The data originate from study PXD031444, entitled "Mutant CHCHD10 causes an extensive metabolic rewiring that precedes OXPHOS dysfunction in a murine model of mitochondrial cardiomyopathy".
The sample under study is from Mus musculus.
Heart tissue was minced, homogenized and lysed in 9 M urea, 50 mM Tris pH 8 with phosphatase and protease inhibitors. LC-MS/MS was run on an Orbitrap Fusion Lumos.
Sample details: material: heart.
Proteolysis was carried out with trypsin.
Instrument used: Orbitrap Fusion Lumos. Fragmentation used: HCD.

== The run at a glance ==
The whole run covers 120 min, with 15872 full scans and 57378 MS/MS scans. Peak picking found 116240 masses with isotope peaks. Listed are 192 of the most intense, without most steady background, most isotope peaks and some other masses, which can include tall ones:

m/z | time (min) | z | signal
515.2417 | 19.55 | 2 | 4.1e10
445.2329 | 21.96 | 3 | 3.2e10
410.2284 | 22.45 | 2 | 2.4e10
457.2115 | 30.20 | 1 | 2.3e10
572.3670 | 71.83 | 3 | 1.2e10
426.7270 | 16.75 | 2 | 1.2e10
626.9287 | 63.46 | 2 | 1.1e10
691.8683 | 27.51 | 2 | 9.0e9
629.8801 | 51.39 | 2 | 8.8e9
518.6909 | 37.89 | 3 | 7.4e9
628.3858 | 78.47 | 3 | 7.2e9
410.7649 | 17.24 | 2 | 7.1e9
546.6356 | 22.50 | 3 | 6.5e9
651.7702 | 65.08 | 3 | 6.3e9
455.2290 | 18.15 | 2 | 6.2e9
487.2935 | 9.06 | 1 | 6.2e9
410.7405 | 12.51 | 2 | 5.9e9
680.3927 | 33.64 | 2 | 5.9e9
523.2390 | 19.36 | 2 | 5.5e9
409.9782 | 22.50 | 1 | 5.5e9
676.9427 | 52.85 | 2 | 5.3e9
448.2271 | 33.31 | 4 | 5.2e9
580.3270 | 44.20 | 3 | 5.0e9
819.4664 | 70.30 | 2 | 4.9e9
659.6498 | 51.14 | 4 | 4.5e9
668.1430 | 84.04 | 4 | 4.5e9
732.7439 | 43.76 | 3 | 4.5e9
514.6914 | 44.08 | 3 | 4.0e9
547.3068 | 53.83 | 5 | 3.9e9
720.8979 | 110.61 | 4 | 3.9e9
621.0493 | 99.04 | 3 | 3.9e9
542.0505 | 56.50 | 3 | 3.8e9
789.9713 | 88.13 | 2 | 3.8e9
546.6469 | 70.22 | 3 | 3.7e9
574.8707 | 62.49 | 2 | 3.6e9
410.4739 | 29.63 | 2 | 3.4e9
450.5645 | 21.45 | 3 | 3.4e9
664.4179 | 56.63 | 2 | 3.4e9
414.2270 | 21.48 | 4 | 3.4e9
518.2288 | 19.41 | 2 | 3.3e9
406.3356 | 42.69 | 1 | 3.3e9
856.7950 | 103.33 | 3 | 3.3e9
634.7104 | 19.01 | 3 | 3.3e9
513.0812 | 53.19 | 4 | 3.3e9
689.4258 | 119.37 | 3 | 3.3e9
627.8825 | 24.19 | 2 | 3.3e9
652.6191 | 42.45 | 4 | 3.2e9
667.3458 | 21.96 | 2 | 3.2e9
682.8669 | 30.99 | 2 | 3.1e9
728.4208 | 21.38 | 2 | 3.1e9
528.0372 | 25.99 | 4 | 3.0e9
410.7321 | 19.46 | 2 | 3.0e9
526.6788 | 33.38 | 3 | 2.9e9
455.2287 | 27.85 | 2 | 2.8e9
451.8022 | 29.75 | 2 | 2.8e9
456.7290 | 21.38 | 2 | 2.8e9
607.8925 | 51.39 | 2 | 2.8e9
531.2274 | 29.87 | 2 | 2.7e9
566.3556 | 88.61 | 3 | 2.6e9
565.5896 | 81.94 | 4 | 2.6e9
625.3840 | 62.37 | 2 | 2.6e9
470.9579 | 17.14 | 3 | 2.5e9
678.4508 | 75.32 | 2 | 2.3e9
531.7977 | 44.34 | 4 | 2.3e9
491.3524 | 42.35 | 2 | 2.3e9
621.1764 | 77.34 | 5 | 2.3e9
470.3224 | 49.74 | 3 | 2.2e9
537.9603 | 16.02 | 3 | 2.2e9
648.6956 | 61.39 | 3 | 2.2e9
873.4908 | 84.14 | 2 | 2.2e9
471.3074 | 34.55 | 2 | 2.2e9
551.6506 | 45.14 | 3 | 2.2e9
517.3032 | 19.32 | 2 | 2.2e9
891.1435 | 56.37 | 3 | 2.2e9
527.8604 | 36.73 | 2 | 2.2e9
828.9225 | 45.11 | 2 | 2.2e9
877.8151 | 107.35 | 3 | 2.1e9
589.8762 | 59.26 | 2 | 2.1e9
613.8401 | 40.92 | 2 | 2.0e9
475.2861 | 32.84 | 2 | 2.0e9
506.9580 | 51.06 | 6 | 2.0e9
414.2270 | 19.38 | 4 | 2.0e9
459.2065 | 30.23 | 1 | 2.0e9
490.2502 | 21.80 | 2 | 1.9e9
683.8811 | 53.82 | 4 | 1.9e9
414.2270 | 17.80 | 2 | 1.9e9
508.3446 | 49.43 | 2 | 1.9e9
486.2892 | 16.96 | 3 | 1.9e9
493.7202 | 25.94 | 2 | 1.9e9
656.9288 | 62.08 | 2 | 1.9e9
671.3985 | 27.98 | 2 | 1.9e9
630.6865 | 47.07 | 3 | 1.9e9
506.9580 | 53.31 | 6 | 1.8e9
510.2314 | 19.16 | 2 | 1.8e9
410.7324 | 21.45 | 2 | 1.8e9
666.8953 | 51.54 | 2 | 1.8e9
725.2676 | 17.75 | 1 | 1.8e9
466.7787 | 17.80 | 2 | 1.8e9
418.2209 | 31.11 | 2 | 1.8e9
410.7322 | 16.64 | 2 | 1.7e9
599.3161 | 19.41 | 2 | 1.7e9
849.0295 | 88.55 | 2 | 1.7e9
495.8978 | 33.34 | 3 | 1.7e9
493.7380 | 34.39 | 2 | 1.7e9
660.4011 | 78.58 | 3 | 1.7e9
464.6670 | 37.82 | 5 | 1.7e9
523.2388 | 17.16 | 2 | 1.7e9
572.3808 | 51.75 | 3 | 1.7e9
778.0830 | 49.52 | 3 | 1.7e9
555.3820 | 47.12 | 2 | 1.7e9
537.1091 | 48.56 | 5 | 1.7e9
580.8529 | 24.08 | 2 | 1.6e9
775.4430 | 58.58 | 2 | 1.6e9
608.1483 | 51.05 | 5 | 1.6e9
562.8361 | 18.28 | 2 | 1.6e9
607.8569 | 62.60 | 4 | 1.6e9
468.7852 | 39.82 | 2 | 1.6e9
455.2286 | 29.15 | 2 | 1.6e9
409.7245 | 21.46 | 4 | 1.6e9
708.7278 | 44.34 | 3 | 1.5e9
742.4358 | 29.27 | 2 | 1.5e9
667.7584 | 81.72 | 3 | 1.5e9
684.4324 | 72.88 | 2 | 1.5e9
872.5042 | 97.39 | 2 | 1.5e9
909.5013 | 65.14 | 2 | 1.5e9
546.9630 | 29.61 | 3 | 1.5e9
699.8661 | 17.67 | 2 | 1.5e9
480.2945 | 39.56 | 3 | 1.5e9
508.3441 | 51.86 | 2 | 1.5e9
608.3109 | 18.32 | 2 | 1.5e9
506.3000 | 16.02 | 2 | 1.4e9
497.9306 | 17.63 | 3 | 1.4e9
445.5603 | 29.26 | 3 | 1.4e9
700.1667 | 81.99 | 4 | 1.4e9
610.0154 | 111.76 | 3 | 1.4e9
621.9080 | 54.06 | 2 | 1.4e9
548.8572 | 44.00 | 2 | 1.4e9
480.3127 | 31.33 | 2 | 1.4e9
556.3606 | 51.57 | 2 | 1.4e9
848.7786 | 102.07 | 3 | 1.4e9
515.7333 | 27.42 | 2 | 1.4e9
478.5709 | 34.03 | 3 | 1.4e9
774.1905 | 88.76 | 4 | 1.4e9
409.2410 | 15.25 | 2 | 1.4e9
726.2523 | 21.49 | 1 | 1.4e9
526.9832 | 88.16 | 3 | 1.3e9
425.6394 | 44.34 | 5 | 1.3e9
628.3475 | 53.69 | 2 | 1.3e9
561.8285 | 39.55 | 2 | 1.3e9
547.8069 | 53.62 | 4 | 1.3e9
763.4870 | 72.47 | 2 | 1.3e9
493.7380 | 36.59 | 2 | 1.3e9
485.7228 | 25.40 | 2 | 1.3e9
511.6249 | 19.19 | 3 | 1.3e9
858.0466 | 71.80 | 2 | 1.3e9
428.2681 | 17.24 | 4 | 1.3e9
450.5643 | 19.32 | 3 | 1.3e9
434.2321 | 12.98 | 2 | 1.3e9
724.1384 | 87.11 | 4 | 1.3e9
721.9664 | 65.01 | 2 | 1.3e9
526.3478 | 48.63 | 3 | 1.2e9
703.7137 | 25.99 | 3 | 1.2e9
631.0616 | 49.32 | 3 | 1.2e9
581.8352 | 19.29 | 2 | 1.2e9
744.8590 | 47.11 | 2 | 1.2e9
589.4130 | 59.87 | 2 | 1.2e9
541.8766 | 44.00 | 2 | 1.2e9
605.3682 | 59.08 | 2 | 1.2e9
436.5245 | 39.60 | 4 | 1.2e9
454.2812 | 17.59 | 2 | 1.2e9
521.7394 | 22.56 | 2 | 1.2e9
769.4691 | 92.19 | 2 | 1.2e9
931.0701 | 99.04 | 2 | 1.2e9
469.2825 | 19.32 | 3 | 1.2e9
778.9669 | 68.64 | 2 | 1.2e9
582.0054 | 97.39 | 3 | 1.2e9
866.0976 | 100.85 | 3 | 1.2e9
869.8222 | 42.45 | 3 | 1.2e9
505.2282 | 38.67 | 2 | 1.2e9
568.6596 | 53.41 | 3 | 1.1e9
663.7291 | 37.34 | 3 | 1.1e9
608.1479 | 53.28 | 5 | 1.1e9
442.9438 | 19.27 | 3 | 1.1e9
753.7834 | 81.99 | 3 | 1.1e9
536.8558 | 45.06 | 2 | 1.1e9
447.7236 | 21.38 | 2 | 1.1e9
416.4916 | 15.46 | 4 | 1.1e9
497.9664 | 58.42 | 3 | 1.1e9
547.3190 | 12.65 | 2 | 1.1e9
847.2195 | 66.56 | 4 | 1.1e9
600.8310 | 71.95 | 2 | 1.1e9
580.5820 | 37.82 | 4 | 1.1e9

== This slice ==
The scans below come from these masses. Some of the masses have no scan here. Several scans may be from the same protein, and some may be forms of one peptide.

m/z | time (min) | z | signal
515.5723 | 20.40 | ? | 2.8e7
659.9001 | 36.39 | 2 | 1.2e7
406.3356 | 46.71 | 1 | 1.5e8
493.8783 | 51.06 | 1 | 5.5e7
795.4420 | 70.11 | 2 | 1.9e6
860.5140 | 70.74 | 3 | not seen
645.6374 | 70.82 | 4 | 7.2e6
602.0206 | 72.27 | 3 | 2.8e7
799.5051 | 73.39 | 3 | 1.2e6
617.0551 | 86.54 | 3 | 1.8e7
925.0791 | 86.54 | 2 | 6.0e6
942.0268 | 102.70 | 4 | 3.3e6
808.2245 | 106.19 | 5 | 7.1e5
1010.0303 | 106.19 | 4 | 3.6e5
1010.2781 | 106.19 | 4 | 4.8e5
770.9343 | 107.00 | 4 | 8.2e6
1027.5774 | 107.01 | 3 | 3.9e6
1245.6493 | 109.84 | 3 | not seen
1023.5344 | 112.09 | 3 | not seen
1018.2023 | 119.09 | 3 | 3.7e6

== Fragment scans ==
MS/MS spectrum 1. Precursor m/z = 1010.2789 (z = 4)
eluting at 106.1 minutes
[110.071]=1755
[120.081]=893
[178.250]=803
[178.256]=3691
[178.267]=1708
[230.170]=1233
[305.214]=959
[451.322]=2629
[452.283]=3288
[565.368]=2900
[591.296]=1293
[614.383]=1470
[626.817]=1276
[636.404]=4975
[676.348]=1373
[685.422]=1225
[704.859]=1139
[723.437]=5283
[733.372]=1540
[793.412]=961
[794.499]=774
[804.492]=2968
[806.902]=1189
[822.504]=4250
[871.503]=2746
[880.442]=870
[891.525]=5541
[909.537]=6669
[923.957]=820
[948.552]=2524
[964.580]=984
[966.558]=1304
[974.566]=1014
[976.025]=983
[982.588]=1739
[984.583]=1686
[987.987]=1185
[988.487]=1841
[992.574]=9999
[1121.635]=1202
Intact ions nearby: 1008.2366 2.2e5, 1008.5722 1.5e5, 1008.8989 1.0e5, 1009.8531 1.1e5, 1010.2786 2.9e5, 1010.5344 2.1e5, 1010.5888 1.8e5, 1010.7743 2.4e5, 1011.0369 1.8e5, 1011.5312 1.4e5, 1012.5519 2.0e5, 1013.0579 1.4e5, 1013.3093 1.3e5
Likeliest peptide: [TMTpro]-FRQDSNEAVGGFFSQIGQLYMVHHLWAYK[TMTpro] picked at isotope +1
P(correct): 95%
Source protein: a variant or close relative of Protein NipSnap homolog 2 (Nipsnap2, O55126)
Marked peaks: 452.283 b_1, 871.503 y_4, 451.322 y_1, 988.487 b_15++ isotope, 110.071 H immonium, 984.583 y_5, 733.372 b_11++, 614.383 y_2, 676.348 b_9++, 591.296 b_7++, 626.817 b_8++, 685.422 y_3, 1121.635 y_6, 806.902 b_12++, 987.987 b_15++, 704.859 b_10++, 305.214 tag ion, 120.081 F immonium, 880.442 b_13++, 923.957 b_14++

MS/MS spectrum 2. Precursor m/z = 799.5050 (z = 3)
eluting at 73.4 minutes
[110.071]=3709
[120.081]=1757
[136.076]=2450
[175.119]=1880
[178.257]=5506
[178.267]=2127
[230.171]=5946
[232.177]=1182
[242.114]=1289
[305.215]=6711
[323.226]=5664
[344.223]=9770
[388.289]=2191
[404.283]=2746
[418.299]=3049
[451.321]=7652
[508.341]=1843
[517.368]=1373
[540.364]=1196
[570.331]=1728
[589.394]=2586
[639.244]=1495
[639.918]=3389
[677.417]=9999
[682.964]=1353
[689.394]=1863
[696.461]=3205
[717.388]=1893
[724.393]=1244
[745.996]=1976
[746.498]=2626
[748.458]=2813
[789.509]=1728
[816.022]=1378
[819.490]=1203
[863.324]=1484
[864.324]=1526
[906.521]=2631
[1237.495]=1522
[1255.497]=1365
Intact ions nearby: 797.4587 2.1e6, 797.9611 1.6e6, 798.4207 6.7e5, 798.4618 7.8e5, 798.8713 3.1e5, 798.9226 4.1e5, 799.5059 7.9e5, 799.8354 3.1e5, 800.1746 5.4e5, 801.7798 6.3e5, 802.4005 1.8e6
Likeliest peptide: [TMTpro]-VLEK[TMTpro]VTLVSAAPEK[TMTpro]
P(correct): 99%
Source protein: Acyl-coenzyme A thioesterase 13 (Acot13, Q9CQR4)
Marked peaks: 677.417 y_3, 451.321 y_1, 305.215 tag ion, 639.918 b_6++, 696.461 b_7++, 748.458 y_4, 404.283 b_1, 906.521 y_6, 746.498 b_8++ isotope, 589.394 b_5++, 745.996 b_8++, 789.509 b_9++, 816.022 b_10-H2O++, 517.368 b_2, 819.490 y_5

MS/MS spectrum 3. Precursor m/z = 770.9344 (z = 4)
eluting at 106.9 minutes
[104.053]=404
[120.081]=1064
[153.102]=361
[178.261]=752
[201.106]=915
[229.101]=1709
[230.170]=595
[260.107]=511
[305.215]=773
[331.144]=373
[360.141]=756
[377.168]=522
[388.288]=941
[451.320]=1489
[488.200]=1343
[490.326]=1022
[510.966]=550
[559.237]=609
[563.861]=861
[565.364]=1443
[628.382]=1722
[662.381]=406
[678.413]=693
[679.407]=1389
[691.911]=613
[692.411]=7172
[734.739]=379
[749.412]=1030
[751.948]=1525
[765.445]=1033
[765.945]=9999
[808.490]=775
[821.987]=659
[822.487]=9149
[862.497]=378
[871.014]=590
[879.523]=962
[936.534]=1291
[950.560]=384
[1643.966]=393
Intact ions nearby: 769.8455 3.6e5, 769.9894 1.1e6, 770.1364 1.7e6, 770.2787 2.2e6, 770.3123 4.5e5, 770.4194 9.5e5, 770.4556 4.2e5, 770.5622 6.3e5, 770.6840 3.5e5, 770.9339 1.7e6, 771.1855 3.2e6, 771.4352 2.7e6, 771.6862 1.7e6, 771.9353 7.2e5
Likeliest peptide: [TMTpro]-K[TMTpro]IEFEQFLPMMQAISNNK[TMTpro]
P(correct): 99%
Source protein: Myosin light chain 1/3, skeletal muscle isoform (Myl1, P05977)
Marked peaks: 765.945 b_7++, 822.487 b_8++, 692.411 b_6++, 628.382 b_5++, 229.101 int PM, 451.320 y_1, 565.364 y_2, 679.407 y_3, 488.200 int PMMQ, 936.534 b_10++, 120.081 F immonium, 749.412 y_4-NH3, 490.326 b_3++, 879.523 y_5, 201.106 int PM-CO, 563.861 b_4++, 305.215 tag ion, 360.141 int PMM, 559.237 int PMMQA, 871.014 b_9++, 260.107 int MQ, 662.381 y_3-NH3, 104.053 M immonium, 1643.966 b_8, 950.560 y_6, 862.497 y_5-NH3, 331.144 int MQA

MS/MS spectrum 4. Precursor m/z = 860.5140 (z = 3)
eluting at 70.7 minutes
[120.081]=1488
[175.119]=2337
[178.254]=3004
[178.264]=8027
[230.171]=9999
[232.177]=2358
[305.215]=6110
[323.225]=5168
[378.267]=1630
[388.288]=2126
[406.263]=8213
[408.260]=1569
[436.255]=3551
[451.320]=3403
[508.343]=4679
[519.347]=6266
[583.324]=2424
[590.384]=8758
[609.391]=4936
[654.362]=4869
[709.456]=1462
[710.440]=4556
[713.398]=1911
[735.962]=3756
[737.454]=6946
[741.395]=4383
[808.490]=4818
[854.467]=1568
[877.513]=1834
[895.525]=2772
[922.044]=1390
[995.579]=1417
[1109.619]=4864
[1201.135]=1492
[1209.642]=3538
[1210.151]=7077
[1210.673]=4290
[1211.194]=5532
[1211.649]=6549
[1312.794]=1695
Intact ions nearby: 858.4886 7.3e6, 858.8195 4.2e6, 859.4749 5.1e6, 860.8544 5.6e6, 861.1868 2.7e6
Likeliest peptide: [TMTpro]-TLAFASVDLTNK[TMTpro]TTGK[TMTpro]
P(correct): 99%
Source protein: Acyl-coenzyme A thioesterase 13 (Acot13, Q9CQR4)
Marked peaks: 590.384 b_3, 406.263 b_1, 737.454 b_4, 519.347 b_2, 305.215 tag ion, 609.391 y_3, 1109.619 b_8, 808.490 b_5, 508.343 y_2, 710.440 y_4, 735.962 y_8++, 451.320 y_1, 895.525 b_6, 877.513 b_6-H2O, 378.267 a_1, 120.081 F immonium, 709.456 a_4, 995.579 y_13++, 922.044 y_12++

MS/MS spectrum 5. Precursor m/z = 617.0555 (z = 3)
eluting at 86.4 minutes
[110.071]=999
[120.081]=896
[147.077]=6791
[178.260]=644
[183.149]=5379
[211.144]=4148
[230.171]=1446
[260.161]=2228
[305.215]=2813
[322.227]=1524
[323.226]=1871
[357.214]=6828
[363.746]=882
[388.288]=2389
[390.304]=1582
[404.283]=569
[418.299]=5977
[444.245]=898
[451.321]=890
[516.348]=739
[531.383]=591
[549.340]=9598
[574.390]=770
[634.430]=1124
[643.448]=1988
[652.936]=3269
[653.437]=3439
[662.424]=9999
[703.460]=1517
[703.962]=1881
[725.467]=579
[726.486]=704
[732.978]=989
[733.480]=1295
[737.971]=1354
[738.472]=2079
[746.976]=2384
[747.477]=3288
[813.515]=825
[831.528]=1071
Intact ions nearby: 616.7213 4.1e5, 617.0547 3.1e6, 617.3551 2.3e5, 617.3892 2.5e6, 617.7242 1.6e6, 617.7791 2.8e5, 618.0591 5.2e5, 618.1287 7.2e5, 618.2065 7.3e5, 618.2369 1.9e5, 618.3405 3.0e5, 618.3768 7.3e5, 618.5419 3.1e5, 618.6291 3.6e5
Likeliest peptide: [TMTpro]-IMIPLK[TMTpro]TSPLQ
P(correct): 99%
Source protein: Protein NipSnap homolog 2 (Nipsnap2, O55126)
Marked peaks: 662.424 b_3, 549.340 b_2, 357.214 y_3, 147.077 y_1, 418.299 b_1, 183.149 int IP-CO, 211.144 int IP, 653.437 b_6++ isotope, 747.477 b_8++ isotope, 652.936 b_6++, 305.215 tag ion, 746.976 b_8++, 260.161 y_2, 738.472 b_8-H2O++ isotope, 643.448 int PLK[TMTpro], 703.962 b_7++ isotope, 390.304 a_1, 703.460 b_7++, 737.971 b_8-H2O++, 634.430 a_3, 831.528 int PLK[TMTpro]TS, 444.245 y_4

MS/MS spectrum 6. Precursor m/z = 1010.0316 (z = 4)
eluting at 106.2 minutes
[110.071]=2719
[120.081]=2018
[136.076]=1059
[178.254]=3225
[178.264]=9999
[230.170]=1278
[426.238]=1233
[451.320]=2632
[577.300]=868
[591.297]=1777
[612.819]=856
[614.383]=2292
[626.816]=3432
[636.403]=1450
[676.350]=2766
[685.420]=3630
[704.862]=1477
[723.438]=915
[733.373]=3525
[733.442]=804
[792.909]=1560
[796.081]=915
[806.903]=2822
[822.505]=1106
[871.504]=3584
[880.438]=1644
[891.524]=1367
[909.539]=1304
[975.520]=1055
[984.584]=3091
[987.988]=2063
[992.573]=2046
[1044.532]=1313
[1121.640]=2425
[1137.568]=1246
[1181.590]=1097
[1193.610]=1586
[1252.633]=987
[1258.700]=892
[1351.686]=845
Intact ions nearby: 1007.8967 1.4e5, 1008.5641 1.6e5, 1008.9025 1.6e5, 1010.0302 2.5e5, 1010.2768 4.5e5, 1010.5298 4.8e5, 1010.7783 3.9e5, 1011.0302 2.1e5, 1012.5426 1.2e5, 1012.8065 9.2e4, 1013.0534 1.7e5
Likeliest peptide: [TMTpro]-FRQDSNEAVGGFFSQIGQLYMVHHLWAYK[TMTpro]
P(correct): 99%
Source protein: a variant or close relative of Protein NipSnap homolog 2 (Nipsnap2, O55126)
Marked peaks: 685.420 y_3, 871.504 y_4, 733.373 b_11++, 626.816 b_8++, 984.584 y_5, 806.903 b_12++, 676.350 b_9++, 110.071 H immonium, 451.320 y_1, 1121.640 y_6, 614.383 y_2, 987.988 b_15++, 120.081 F immonium, 591.297 b_7++, 880.438 b_13++, 1193.610 b_19++, 704.862 b_10++, 1044.532 b_16++, 426.238 b_4++, 1181.590 b_7, 136.076 Y immonium, 975.520 y_13++, 1252.633 b_8, 1258.700 y_7, 1351.686 b_9

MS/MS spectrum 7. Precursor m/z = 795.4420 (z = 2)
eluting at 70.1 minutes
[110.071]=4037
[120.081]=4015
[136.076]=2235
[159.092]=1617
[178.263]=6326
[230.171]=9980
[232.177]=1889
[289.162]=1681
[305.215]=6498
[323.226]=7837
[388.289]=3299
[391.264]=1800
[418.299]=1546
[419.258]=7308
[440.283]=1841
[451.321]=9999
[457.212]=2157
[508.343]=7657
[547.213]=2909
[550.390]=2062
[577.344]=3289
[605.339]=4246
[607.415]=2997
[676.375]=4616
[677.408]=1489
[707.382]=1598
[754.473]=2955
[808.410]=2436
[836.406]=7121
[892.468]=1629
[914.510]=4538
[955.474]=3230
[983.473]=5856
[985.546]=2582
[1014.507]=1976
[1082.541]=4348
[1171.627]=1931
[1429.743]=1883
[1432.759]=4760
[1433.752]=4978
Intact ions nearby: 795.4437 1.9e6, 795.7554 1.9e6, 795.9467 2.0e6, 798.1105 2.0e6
Likeliest peptide: [TMTpro]-NWAC[Carbamidomethyl]FVGK[TMTpro]
P(correct): 99%
Source protein: Dipeptidyl peptidase 1 (Ctsc, P97821)
Marked peaks: 451.321 y_1, 508.343 y_2, 419.258 b_1, 836.406 b_4, 305.215 tag ion, 983.473 b_5, 676.375 b_3, 914.510 y_5, 1082.541 b_6, 605.339 b_2, 120.081 F immonium, 577.344 a_2, 955.474 a_5, 607.415 y_3, 754.473 y_4, 985.546 y_6, 808.410 a_4, 1171.627 y_7, 391.264 a_1, 159.092 W immonium

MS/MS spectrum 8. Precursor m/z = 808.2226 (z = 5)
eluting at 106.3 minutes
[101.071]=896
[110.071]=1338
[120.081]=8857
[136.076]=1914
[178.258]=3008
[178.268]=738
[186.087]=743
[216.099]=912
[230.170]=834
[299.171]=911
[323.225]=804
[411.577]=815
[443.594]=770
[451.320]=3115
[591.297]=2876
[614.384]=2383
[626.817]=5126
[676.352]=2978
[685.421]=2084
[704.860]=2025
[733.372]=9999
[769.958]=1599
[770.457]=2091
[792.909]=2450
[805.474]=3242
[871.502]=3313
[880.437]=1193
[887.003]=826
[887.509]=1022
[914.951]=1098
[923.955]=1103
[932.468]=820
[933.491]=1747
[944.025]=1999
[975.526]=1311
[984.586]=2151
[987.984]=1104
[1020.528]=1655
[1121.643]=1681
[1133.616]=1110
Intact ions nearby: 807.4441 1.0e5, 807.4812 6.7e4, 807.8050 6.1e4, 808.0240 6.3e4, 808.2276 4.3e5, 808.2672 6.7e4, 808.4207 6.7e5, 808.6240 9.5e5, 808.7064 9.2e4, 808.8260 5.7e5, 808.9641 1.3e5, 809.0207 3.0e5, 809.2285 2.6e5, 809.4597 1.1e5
Same neutral mass as scan 6, at another charge and at about the same time. The peaks in common include scan 6's b_15++, y_1, y_2, y_3, y_4, y_5, y_6 and y_13++.
Likeliest peptide: [TMTpro]-FRQDSNEAVGGFFSQIGQLYMVHHLWAYK[TMTpro]
P(correct): 99%
Source protein: a variant or close relative of Protein NipSnap homolog 2 (Nipsnap2, O55126)
Marked peaks: 733.372 b_11++, 120.081 F immonium, 626.817 b_8++, 871.502 y_4, 451.320 y_1, 676.352 b_9++, 591.297 b_7++, 614.384 y_2, 984.586 y_5, 685.421 y_3, 704.860 b_10++, 136.076 Y immonium, 1121.643 y_6, 110.071 H immonium, 975.526 y_13++, 880.437 b_13++, 987.984 b_15++, 923.955 b_14++, 914.951 b_14-H2O++, 216.099 int SQ, 299.171 int QIG, 101.071 Q immonium, 186.087 int GQ

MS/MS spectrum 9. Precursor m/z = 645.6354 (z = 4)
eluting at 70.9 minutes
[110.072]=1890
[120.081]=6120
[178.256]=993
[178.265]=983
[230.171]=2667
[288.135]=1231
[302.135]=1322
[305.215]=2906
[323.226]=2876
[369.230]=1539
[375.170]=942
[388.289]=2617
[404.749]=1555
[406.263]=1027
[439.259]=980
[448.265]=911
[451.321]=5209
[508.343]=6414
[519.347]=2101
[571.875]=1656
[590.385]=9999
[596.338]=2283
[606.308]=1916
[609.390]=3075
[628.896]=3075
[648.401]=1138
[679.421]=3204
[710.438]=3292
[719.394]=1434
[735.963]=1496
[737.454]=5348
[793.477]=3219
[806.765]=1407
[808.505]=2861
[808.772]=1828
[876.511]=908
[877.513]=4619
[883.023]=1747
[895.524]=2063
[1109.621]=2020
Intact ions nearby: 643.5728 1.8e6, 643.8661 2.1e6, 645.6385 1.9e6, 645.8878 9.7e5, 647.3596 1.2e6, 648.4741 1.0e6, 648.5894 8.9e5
Same neutral mass as scan 4, in a different charge state and at about the same time. Shared peaks include scan 4's b_4, b_6, b_8, y_1, y_2, y_3, y_4 and y_8++.
Likeliest peptide: [TMTpro]-TLAFASVDLTNK[TMTpro]TTGK[TMTpro]
P(correct): 99%
Source protein: Acyl-coenzyme A thioesterase 13 (Acot13, Q9CQR4)
Marked peaks: 590.385 b_3, 508.343 y_2, 120.081 F immonium, 737.454 b_4, 451.321 y_1, 877.513 b_6-H2O, 710.438 y_4, 793.477 y_9++, 679.421 y_7++, 609.390 y_3, 628.896 y_6++, 305.215 tag ion, 519.347 b_2, 895.524 b_6, 1109.621 b_8, 571.875 y_5++, 735.963 y_8++, 302.135 int SVD, 648.401 int TNK[TMTpro], 406.263 b_1

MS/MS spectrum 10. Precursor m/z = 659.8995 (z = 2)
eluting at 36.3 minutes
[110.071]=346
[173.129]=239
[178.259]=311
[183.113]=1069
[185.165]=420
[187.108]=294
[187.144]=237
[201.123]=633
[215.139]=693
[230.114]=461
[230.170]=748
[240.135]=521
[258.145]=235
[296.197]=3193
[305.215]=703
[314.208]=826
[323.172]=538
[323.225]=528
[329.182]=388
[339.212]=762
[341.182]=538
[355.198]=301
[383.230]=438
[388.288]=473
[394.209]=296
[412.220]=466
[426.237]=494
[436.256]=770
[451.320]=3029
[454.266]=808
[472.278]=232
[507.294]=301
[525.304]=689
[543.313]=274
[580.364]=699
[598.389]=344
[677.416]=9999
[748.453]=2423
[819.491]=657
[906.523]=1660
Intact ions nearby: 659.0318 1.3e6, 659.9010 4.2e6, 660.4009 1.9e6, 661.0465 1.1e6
Compared with scan 2, this peptide measures about 1077.71 Da lighter. The peaks in common include scan 2's y_1, y_3, y_4, y_5 and y_6.
Likeliest peptide: VTLVSAAPEK[TMTpro]
P(correct): 99%
Source protein: Acyl-coenzyme A thioesterase 13 (Acot13, Q9CQR4)
Marked peaks: 677.416 y_3, 296.197 b_3-H2O, 451.320 y_1, 748.453 y_4, 906.523 y_6, 183.113 b_2-H2O, 314.208 b_3, 305.215 tag ion, 580.364 y_2, 215.139 int TL, 819.491 y_5, 201.123 b_2, 240.135 int AAP, 230.114 int SAA, 329.182 int VSAA, 187.108 int VS, 173.129 a_2, 187.144 int TL-CO, 258.145 int VSA

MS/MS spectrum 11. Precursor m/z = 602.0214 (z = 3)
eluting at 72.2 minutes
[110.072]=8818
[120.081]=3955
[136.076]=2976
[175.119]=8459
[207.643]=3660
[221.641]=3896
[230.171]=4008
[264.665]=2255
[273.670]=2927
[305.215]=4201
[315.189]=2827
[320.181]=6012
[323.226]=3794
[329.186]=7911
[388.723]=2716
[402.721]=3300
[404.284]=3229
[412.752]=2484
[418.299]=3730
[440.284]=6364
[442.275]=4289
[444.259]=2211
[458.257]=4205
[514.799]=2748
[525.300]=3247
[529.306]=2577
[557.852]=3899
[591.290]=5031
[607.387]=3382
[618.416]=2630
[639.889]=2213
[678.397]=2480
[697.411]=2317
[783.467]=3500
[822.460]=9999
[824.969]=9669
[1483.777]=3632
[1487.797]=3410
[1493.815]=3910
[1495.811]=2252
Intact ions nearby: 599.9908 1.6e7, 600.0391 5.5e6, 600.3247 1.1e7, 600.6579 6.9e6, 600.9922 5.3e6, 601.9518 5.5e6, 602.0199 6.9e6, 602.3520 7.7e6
Likeliest peptide: [TMTpro]-VMFK[TMTpro]VPGFDR
P(correct): 90%
Source protein: Acyl-coenzyme A thioesterase 13 (Acot13, Q9CQR4)
Marked peaks: 175.119 y_1, 591.290 y_5, 305.215 tag ion, 120.081 F immonium, 557.852 b_4++, 607.387 b_5++, 404.284 b_1

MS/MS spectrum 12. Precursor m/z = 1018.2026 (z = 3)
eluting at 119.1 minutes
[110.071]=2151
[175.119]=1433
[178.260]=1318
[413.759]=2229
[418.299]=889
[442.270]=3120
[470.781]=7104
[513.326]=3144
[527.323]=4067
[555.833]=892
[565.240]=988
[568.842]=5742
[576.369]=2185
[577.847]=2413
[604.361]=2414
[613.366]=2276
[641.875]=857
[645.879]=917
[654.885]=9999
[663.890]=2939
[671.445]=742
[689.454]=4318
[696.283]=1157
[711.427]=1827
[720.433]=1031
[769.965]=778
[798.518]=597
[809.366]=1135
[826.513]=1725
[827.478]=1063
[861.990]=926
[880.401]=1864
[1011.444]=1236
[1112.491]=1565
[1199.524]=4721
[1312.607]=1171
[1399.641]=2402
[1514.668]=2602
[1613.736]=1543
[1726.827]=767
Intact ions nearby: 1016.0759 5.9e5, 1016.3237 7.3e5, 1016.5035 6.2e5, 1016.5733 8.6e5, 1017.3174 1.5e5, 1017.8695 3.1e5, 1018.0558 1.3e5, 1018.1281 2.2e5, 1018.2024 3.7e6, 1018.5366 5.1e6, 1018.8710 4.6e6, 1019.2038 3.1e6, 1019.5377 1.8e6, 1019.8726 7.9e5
Likeliest peptide: [TMTpro]-LGTLHGGLTATLVDSISTMALMC[Carbamidomethyl]TER
P(correct): 99%
Source protein: Acyl-coenzyme A thioesterase 13 (Acot13, Q9CQR4)
Marked peaks: 654.885 b_11-H2O++, 470.781 b_7++, 568.842 b_9-H2O++, 1199.524 y_10, 689.454 b_4, 527.323 b_8++, 442.270 b_6++, 663.890 b_11++, 1514.668 y_13, 604.361 b_10-H2O++, 577.847 b_9++, 1399.641 y_12, 613.366 b_10++, 413.759 b_5++, 576.369 b_3, 110.071 H immonium, 880.401 y_7, 711.427 b_12-H2O++, 826.513 b_5, 1112.491 y_9, 1613.736 y_14, 175.119 y_1, 1011.444 y_8, 1312.607 y_11, 696.283 y_5, 809.366 y_6, 827.478 b_14++, 720.433 b_12++, 565.240 y_4, 861.990 b_15-H2O++, 418.299 b_1, 769.965 b_13++, 1726.827 y_15, 671.445 b_4-H2O, 798.518 a_5

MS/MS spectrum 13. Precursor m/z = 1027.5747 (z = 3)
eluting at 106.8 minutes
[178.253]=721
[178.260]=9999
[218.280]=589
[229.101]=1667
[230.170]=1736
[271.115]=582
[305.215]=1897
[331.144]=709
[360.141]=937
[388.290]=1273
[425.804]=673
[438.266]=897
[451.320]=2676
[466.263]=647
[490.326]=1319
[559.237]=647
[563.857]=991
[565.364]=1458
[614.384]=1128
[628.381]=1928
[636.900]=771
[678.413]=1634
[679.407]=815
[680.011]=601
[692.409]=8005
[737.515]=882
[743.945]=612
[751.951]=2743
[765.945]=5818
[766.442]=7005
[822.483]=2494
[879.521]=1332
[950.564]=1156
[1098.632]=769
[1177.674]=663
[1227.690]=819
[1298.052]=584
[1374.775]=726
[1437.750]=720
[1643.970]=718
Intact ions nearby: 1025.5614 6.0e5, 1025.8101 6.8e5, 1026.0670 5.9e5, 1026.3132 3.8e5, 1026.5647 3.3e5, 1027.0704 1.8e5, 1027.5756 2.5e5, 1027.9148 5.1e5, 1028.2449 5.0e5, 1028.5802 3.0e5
Same neutral mass as scan 3, in a different charge state and at about the same time. Shared peaks include scan 3's b_7++, b_8, b_8++, y_1, y_2, y_3, y_5 and y_6.
Likeliest peptide: [TMTpro]-K[TMTpro]IEFEQFLPMMQAISNNK[TMTpro]
P(correct): 99%
Source protein: Myosin light chain 1/3, skeletal muscle isoform (Myl1, P05977)
Marked peaks: 692.409 b_6++, 766.442 y_4, 765.945 b_7++, 451.320 y_1, 822.483 b_8++, 628.381 b_5++, 305.215 tag ion, 229.101 int PM, 565.364 y_2, 879.521 y_5, 490.326 b_3++, 950.564 y_6, 563.857 b_4++, 360.141 int PMM, 737.515 b_1, 679.407 y_3, 1437.750 y_10, 1643.970 b_8, 331.144 int MQA, 425.804 b_2++, 559.237 int PMMQA

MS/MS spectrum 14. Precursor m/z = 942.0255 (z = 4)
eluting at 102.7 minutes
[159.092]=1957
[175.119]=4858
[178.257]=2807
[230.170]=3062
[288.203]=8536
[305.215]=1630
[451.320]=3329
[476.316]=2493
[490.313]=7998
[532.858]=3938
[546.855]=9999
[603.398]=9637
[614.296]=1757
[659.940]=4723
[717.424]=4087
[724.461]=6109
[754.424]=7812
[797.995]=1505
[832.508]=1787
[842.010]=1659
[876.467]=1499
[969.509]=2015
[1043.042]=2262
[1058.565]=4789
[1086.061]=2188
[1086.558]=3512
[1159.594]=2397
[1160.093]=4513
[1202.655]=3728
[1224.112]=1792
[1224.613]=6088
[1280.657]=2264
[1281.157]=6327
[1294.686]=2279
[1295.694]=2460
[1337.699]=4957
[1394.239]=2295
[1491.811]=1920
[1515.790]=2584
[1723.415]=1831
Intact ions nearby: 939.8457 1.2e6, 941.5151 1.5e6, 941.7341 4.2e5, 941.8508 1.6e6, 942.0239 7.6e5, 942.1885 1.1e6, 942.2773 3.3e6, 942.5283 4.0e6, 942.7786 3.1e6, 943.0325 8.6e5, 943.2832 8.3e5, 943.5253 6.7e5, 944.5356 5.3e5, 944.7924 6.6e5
Likeliest peptide: [TMTpro]-K[TMTpro]NQLLLEFSFWNEPVPRPGPNIYELR
P(correct): 90%
Source protein: Protein NipSnap homolog 2 (Nipsnap2, O55126)
Marked peaks: 546.855 b_4++, 603.398 b_5++, 288.203 y_2, 490.313 b_3++, 754.424 y_13++, 1281.157 y_21++ isotope, 724.461 b_7++, 175.119 y_1, 1058.565 y_9, 659.940 b_6++, 1160.093 y_19++ isotope, 1086.558 y_18++ isotope, 1295.694 y_11-NH3 isotope, 1159.594 y_19++, 1294.686 y_11-NH3, 1280.657 y_21++, 1086.061 y_18++, 159.092 W immonium, 1224.112 y_20++, 832.508 b_9-H2O++, 305.215 tag ion, 797.995 b_8++

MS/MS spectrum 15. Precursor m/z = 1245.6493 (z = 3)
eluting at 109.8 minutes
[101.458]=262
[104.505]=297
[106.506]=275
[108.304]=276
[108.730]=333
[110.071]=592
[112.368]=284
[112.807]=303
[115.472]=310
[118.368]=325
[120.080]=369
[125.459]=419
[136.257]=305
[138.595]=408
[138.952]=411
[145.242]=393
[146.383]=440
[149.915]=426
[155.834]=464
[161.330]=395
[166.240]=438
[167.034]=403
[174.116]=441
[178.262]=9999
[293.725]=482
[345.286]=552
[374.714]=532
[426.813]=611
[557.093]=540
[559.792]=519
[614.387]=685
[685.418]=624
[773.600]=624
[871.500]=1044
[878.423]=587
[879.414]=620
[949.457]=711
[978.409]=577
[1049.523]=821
Likeliest peptide: [TMTpro]-QDSNEAVGGFFSQIGQLYMVHHLWAYK[TMTpro] picked at isotope +1
P(correct): 60%
Source protein: a variant or close relative of Protein NipSnap homolog 2 (Nipsnap2, O55126), if the peptide is right
Marked peaks: 871.500 y_4, 949.457 b_6, 614.387 y_2, 685.418 y_3, 110.071 H immonium, 878.423 b_5, 120.080 F immonium

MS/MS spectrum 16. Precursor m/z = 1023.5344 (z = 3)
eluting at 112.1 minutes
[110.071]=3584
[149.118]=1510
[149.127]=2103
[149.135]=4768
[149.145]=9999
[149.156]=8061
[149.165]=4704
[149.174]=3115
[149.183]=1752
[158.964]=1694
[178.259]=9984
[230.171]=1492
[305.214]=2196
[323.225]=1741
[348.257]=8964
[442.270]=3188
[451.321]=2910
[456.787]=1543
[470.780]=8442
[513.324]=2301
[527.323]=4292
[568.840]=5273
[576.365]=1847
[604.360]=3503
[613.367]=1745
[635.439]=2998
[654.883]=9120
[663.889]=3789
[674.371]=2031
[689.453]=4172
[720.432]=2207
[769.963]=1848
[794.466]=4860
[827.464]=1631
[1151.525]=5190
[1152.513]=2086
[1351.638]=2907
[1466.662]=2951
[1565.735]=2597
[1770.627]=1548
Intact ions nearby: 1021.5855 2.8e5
Likeliest peptide: [TMTpro]-LGTLHGGLTATLVDSISTMALM[Oxidation]C[Carbamidomethyl]TER
P(correct): 45%
Other contenders: [TMTpro]-LGTLHGGLTATLVDSISTM[Oxidation]ALMC[Carbamidomethyl]TER (confidence 45%)
Source protein: Acyl-coenzyme A thioesterase 13 (Acot13, Q9CQR4)
Marked peaks, taking the likeliest candidate: 654.883 b_11-H2O++, 470.780 b_7++, 568.840 b_9-H2O++, 1151.525 y_10-CH4SO, 527.323 b_8++, 689.453 b_4, 663.889 b_11++, 110.071 H immonium, 604.360 b_10-H2O++, 442.270 b_6++, 1466.662 y_13-CH4SO, 1351.638 y_12-CH4SO, 1565.735 y_14-CH4SO, 720.432 b_12++, 305.214 tag ion, 769.963 b_13++, 576.365 b_3, 613.367 b_10++

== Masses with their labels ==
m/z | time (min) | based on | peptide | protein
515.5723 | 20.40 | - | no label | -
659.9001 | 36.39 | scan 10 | VTLVSAAPEK[TMTpro] | Acot13
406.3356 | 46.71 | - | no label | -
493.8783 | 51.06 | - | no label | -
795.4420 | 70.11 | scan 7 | [TMTpro]-NWAC[Carbamidomethyl]FVGK[TMTpro] | Ctsc
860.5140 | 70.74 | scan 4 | [TMTpro]-TLAFASVDLTNK[TMTpro]TTGK[TMTpro] | Acot13
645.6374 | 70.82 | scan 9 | [TMTpro]-TLAFASVDLTNK[TMTpro]TTGK[TMTpro] | Acot13
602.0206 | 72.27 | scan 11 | [TMTpro]-VMFK[TMTpro]VPGFDR | Acot13
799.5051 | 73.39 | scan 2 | [TMTpro]-VLEK[TMTpro]VTLVSAAPEK[TMTpro] | Acot13
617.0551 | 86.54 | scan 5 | [TMTpro]-IMIPLK[TMTpro]TSPLQ | Nipsnap2
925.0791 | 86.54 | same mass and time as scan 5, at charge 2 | [TMTpro]-IMIPLK[TMTpro]TSPLQ | Nipsnap2
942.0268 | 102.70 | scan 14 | [TMTpro]-K[TMTpro]NQLLLEFSFWNEPVPRPGPNIYELR | Nipsnap2
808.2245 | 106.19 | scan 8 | [TMTpro]-FRQDSNEAVGGFFSQIGQLYMVHHLWAYK[TMTpro] | a variant or close relative of Nipsnap2
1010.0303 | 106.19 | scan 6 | [TMTpro]-FRQDSNEAVGGFFSQIGQLYMVHHLWAYK[TMTpro] | a variant or close relative of Nipsnap2
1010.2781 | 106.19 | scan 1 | [TMTpro]-FRQDSNEAVGGFFSQIGQLYMVHHLWAYK[TMTpro] picked at isotope +1 | a variant or close relative of Nipsnap2
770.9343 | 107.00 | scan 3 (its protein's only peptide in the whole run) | [TMTpro]-K[TMTpro]IEFEQFLPMMQAISNNK[TMTpro] | Myl1 (rests on one peptide)
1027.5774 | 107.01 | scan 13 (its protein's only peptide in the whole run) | [TMTpro]-K[TMTpro]IEFEQFLPMMQAISNNK[TMTpro] | Myl1 (rests on one peptide)
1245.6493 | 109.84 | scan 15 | [TMTpro]-QDSNEAVGGFFSQIGQLYMVHHLWAYK[TMTpro] picked at isotope +1 (uncertain) | a variant or close relative of Nipsnap2, if the peptide is right
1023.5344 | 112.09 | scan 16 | [TMTpro]-LGTLHGGLTATLVDSISTMALM[Oxidation]C[Carbamidomethyl]TER (site uncertain) | Acot13
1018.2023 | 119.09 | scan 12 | [TMTpro]-LGTLHGGLTATLVDSISTMALMC[Carbamidomethyl]TER | Acot13

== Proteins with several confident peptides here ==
- Scans 1, 5, 6, 8 and 14: 3 peptides of Protein NipSnap homolog 2 (Nipsnap2, O55126) or of its close relatives. Scan 15 may belong here too.
- Scans 2, 4, 9, 10, 11, 12 and 16: 5 peptides of Acyl-coenzyme A thioesterase 13 (Acot13, Q9CQR4). These scans cover residues 14-37, 52-77 and 112-127 of its 140 residues.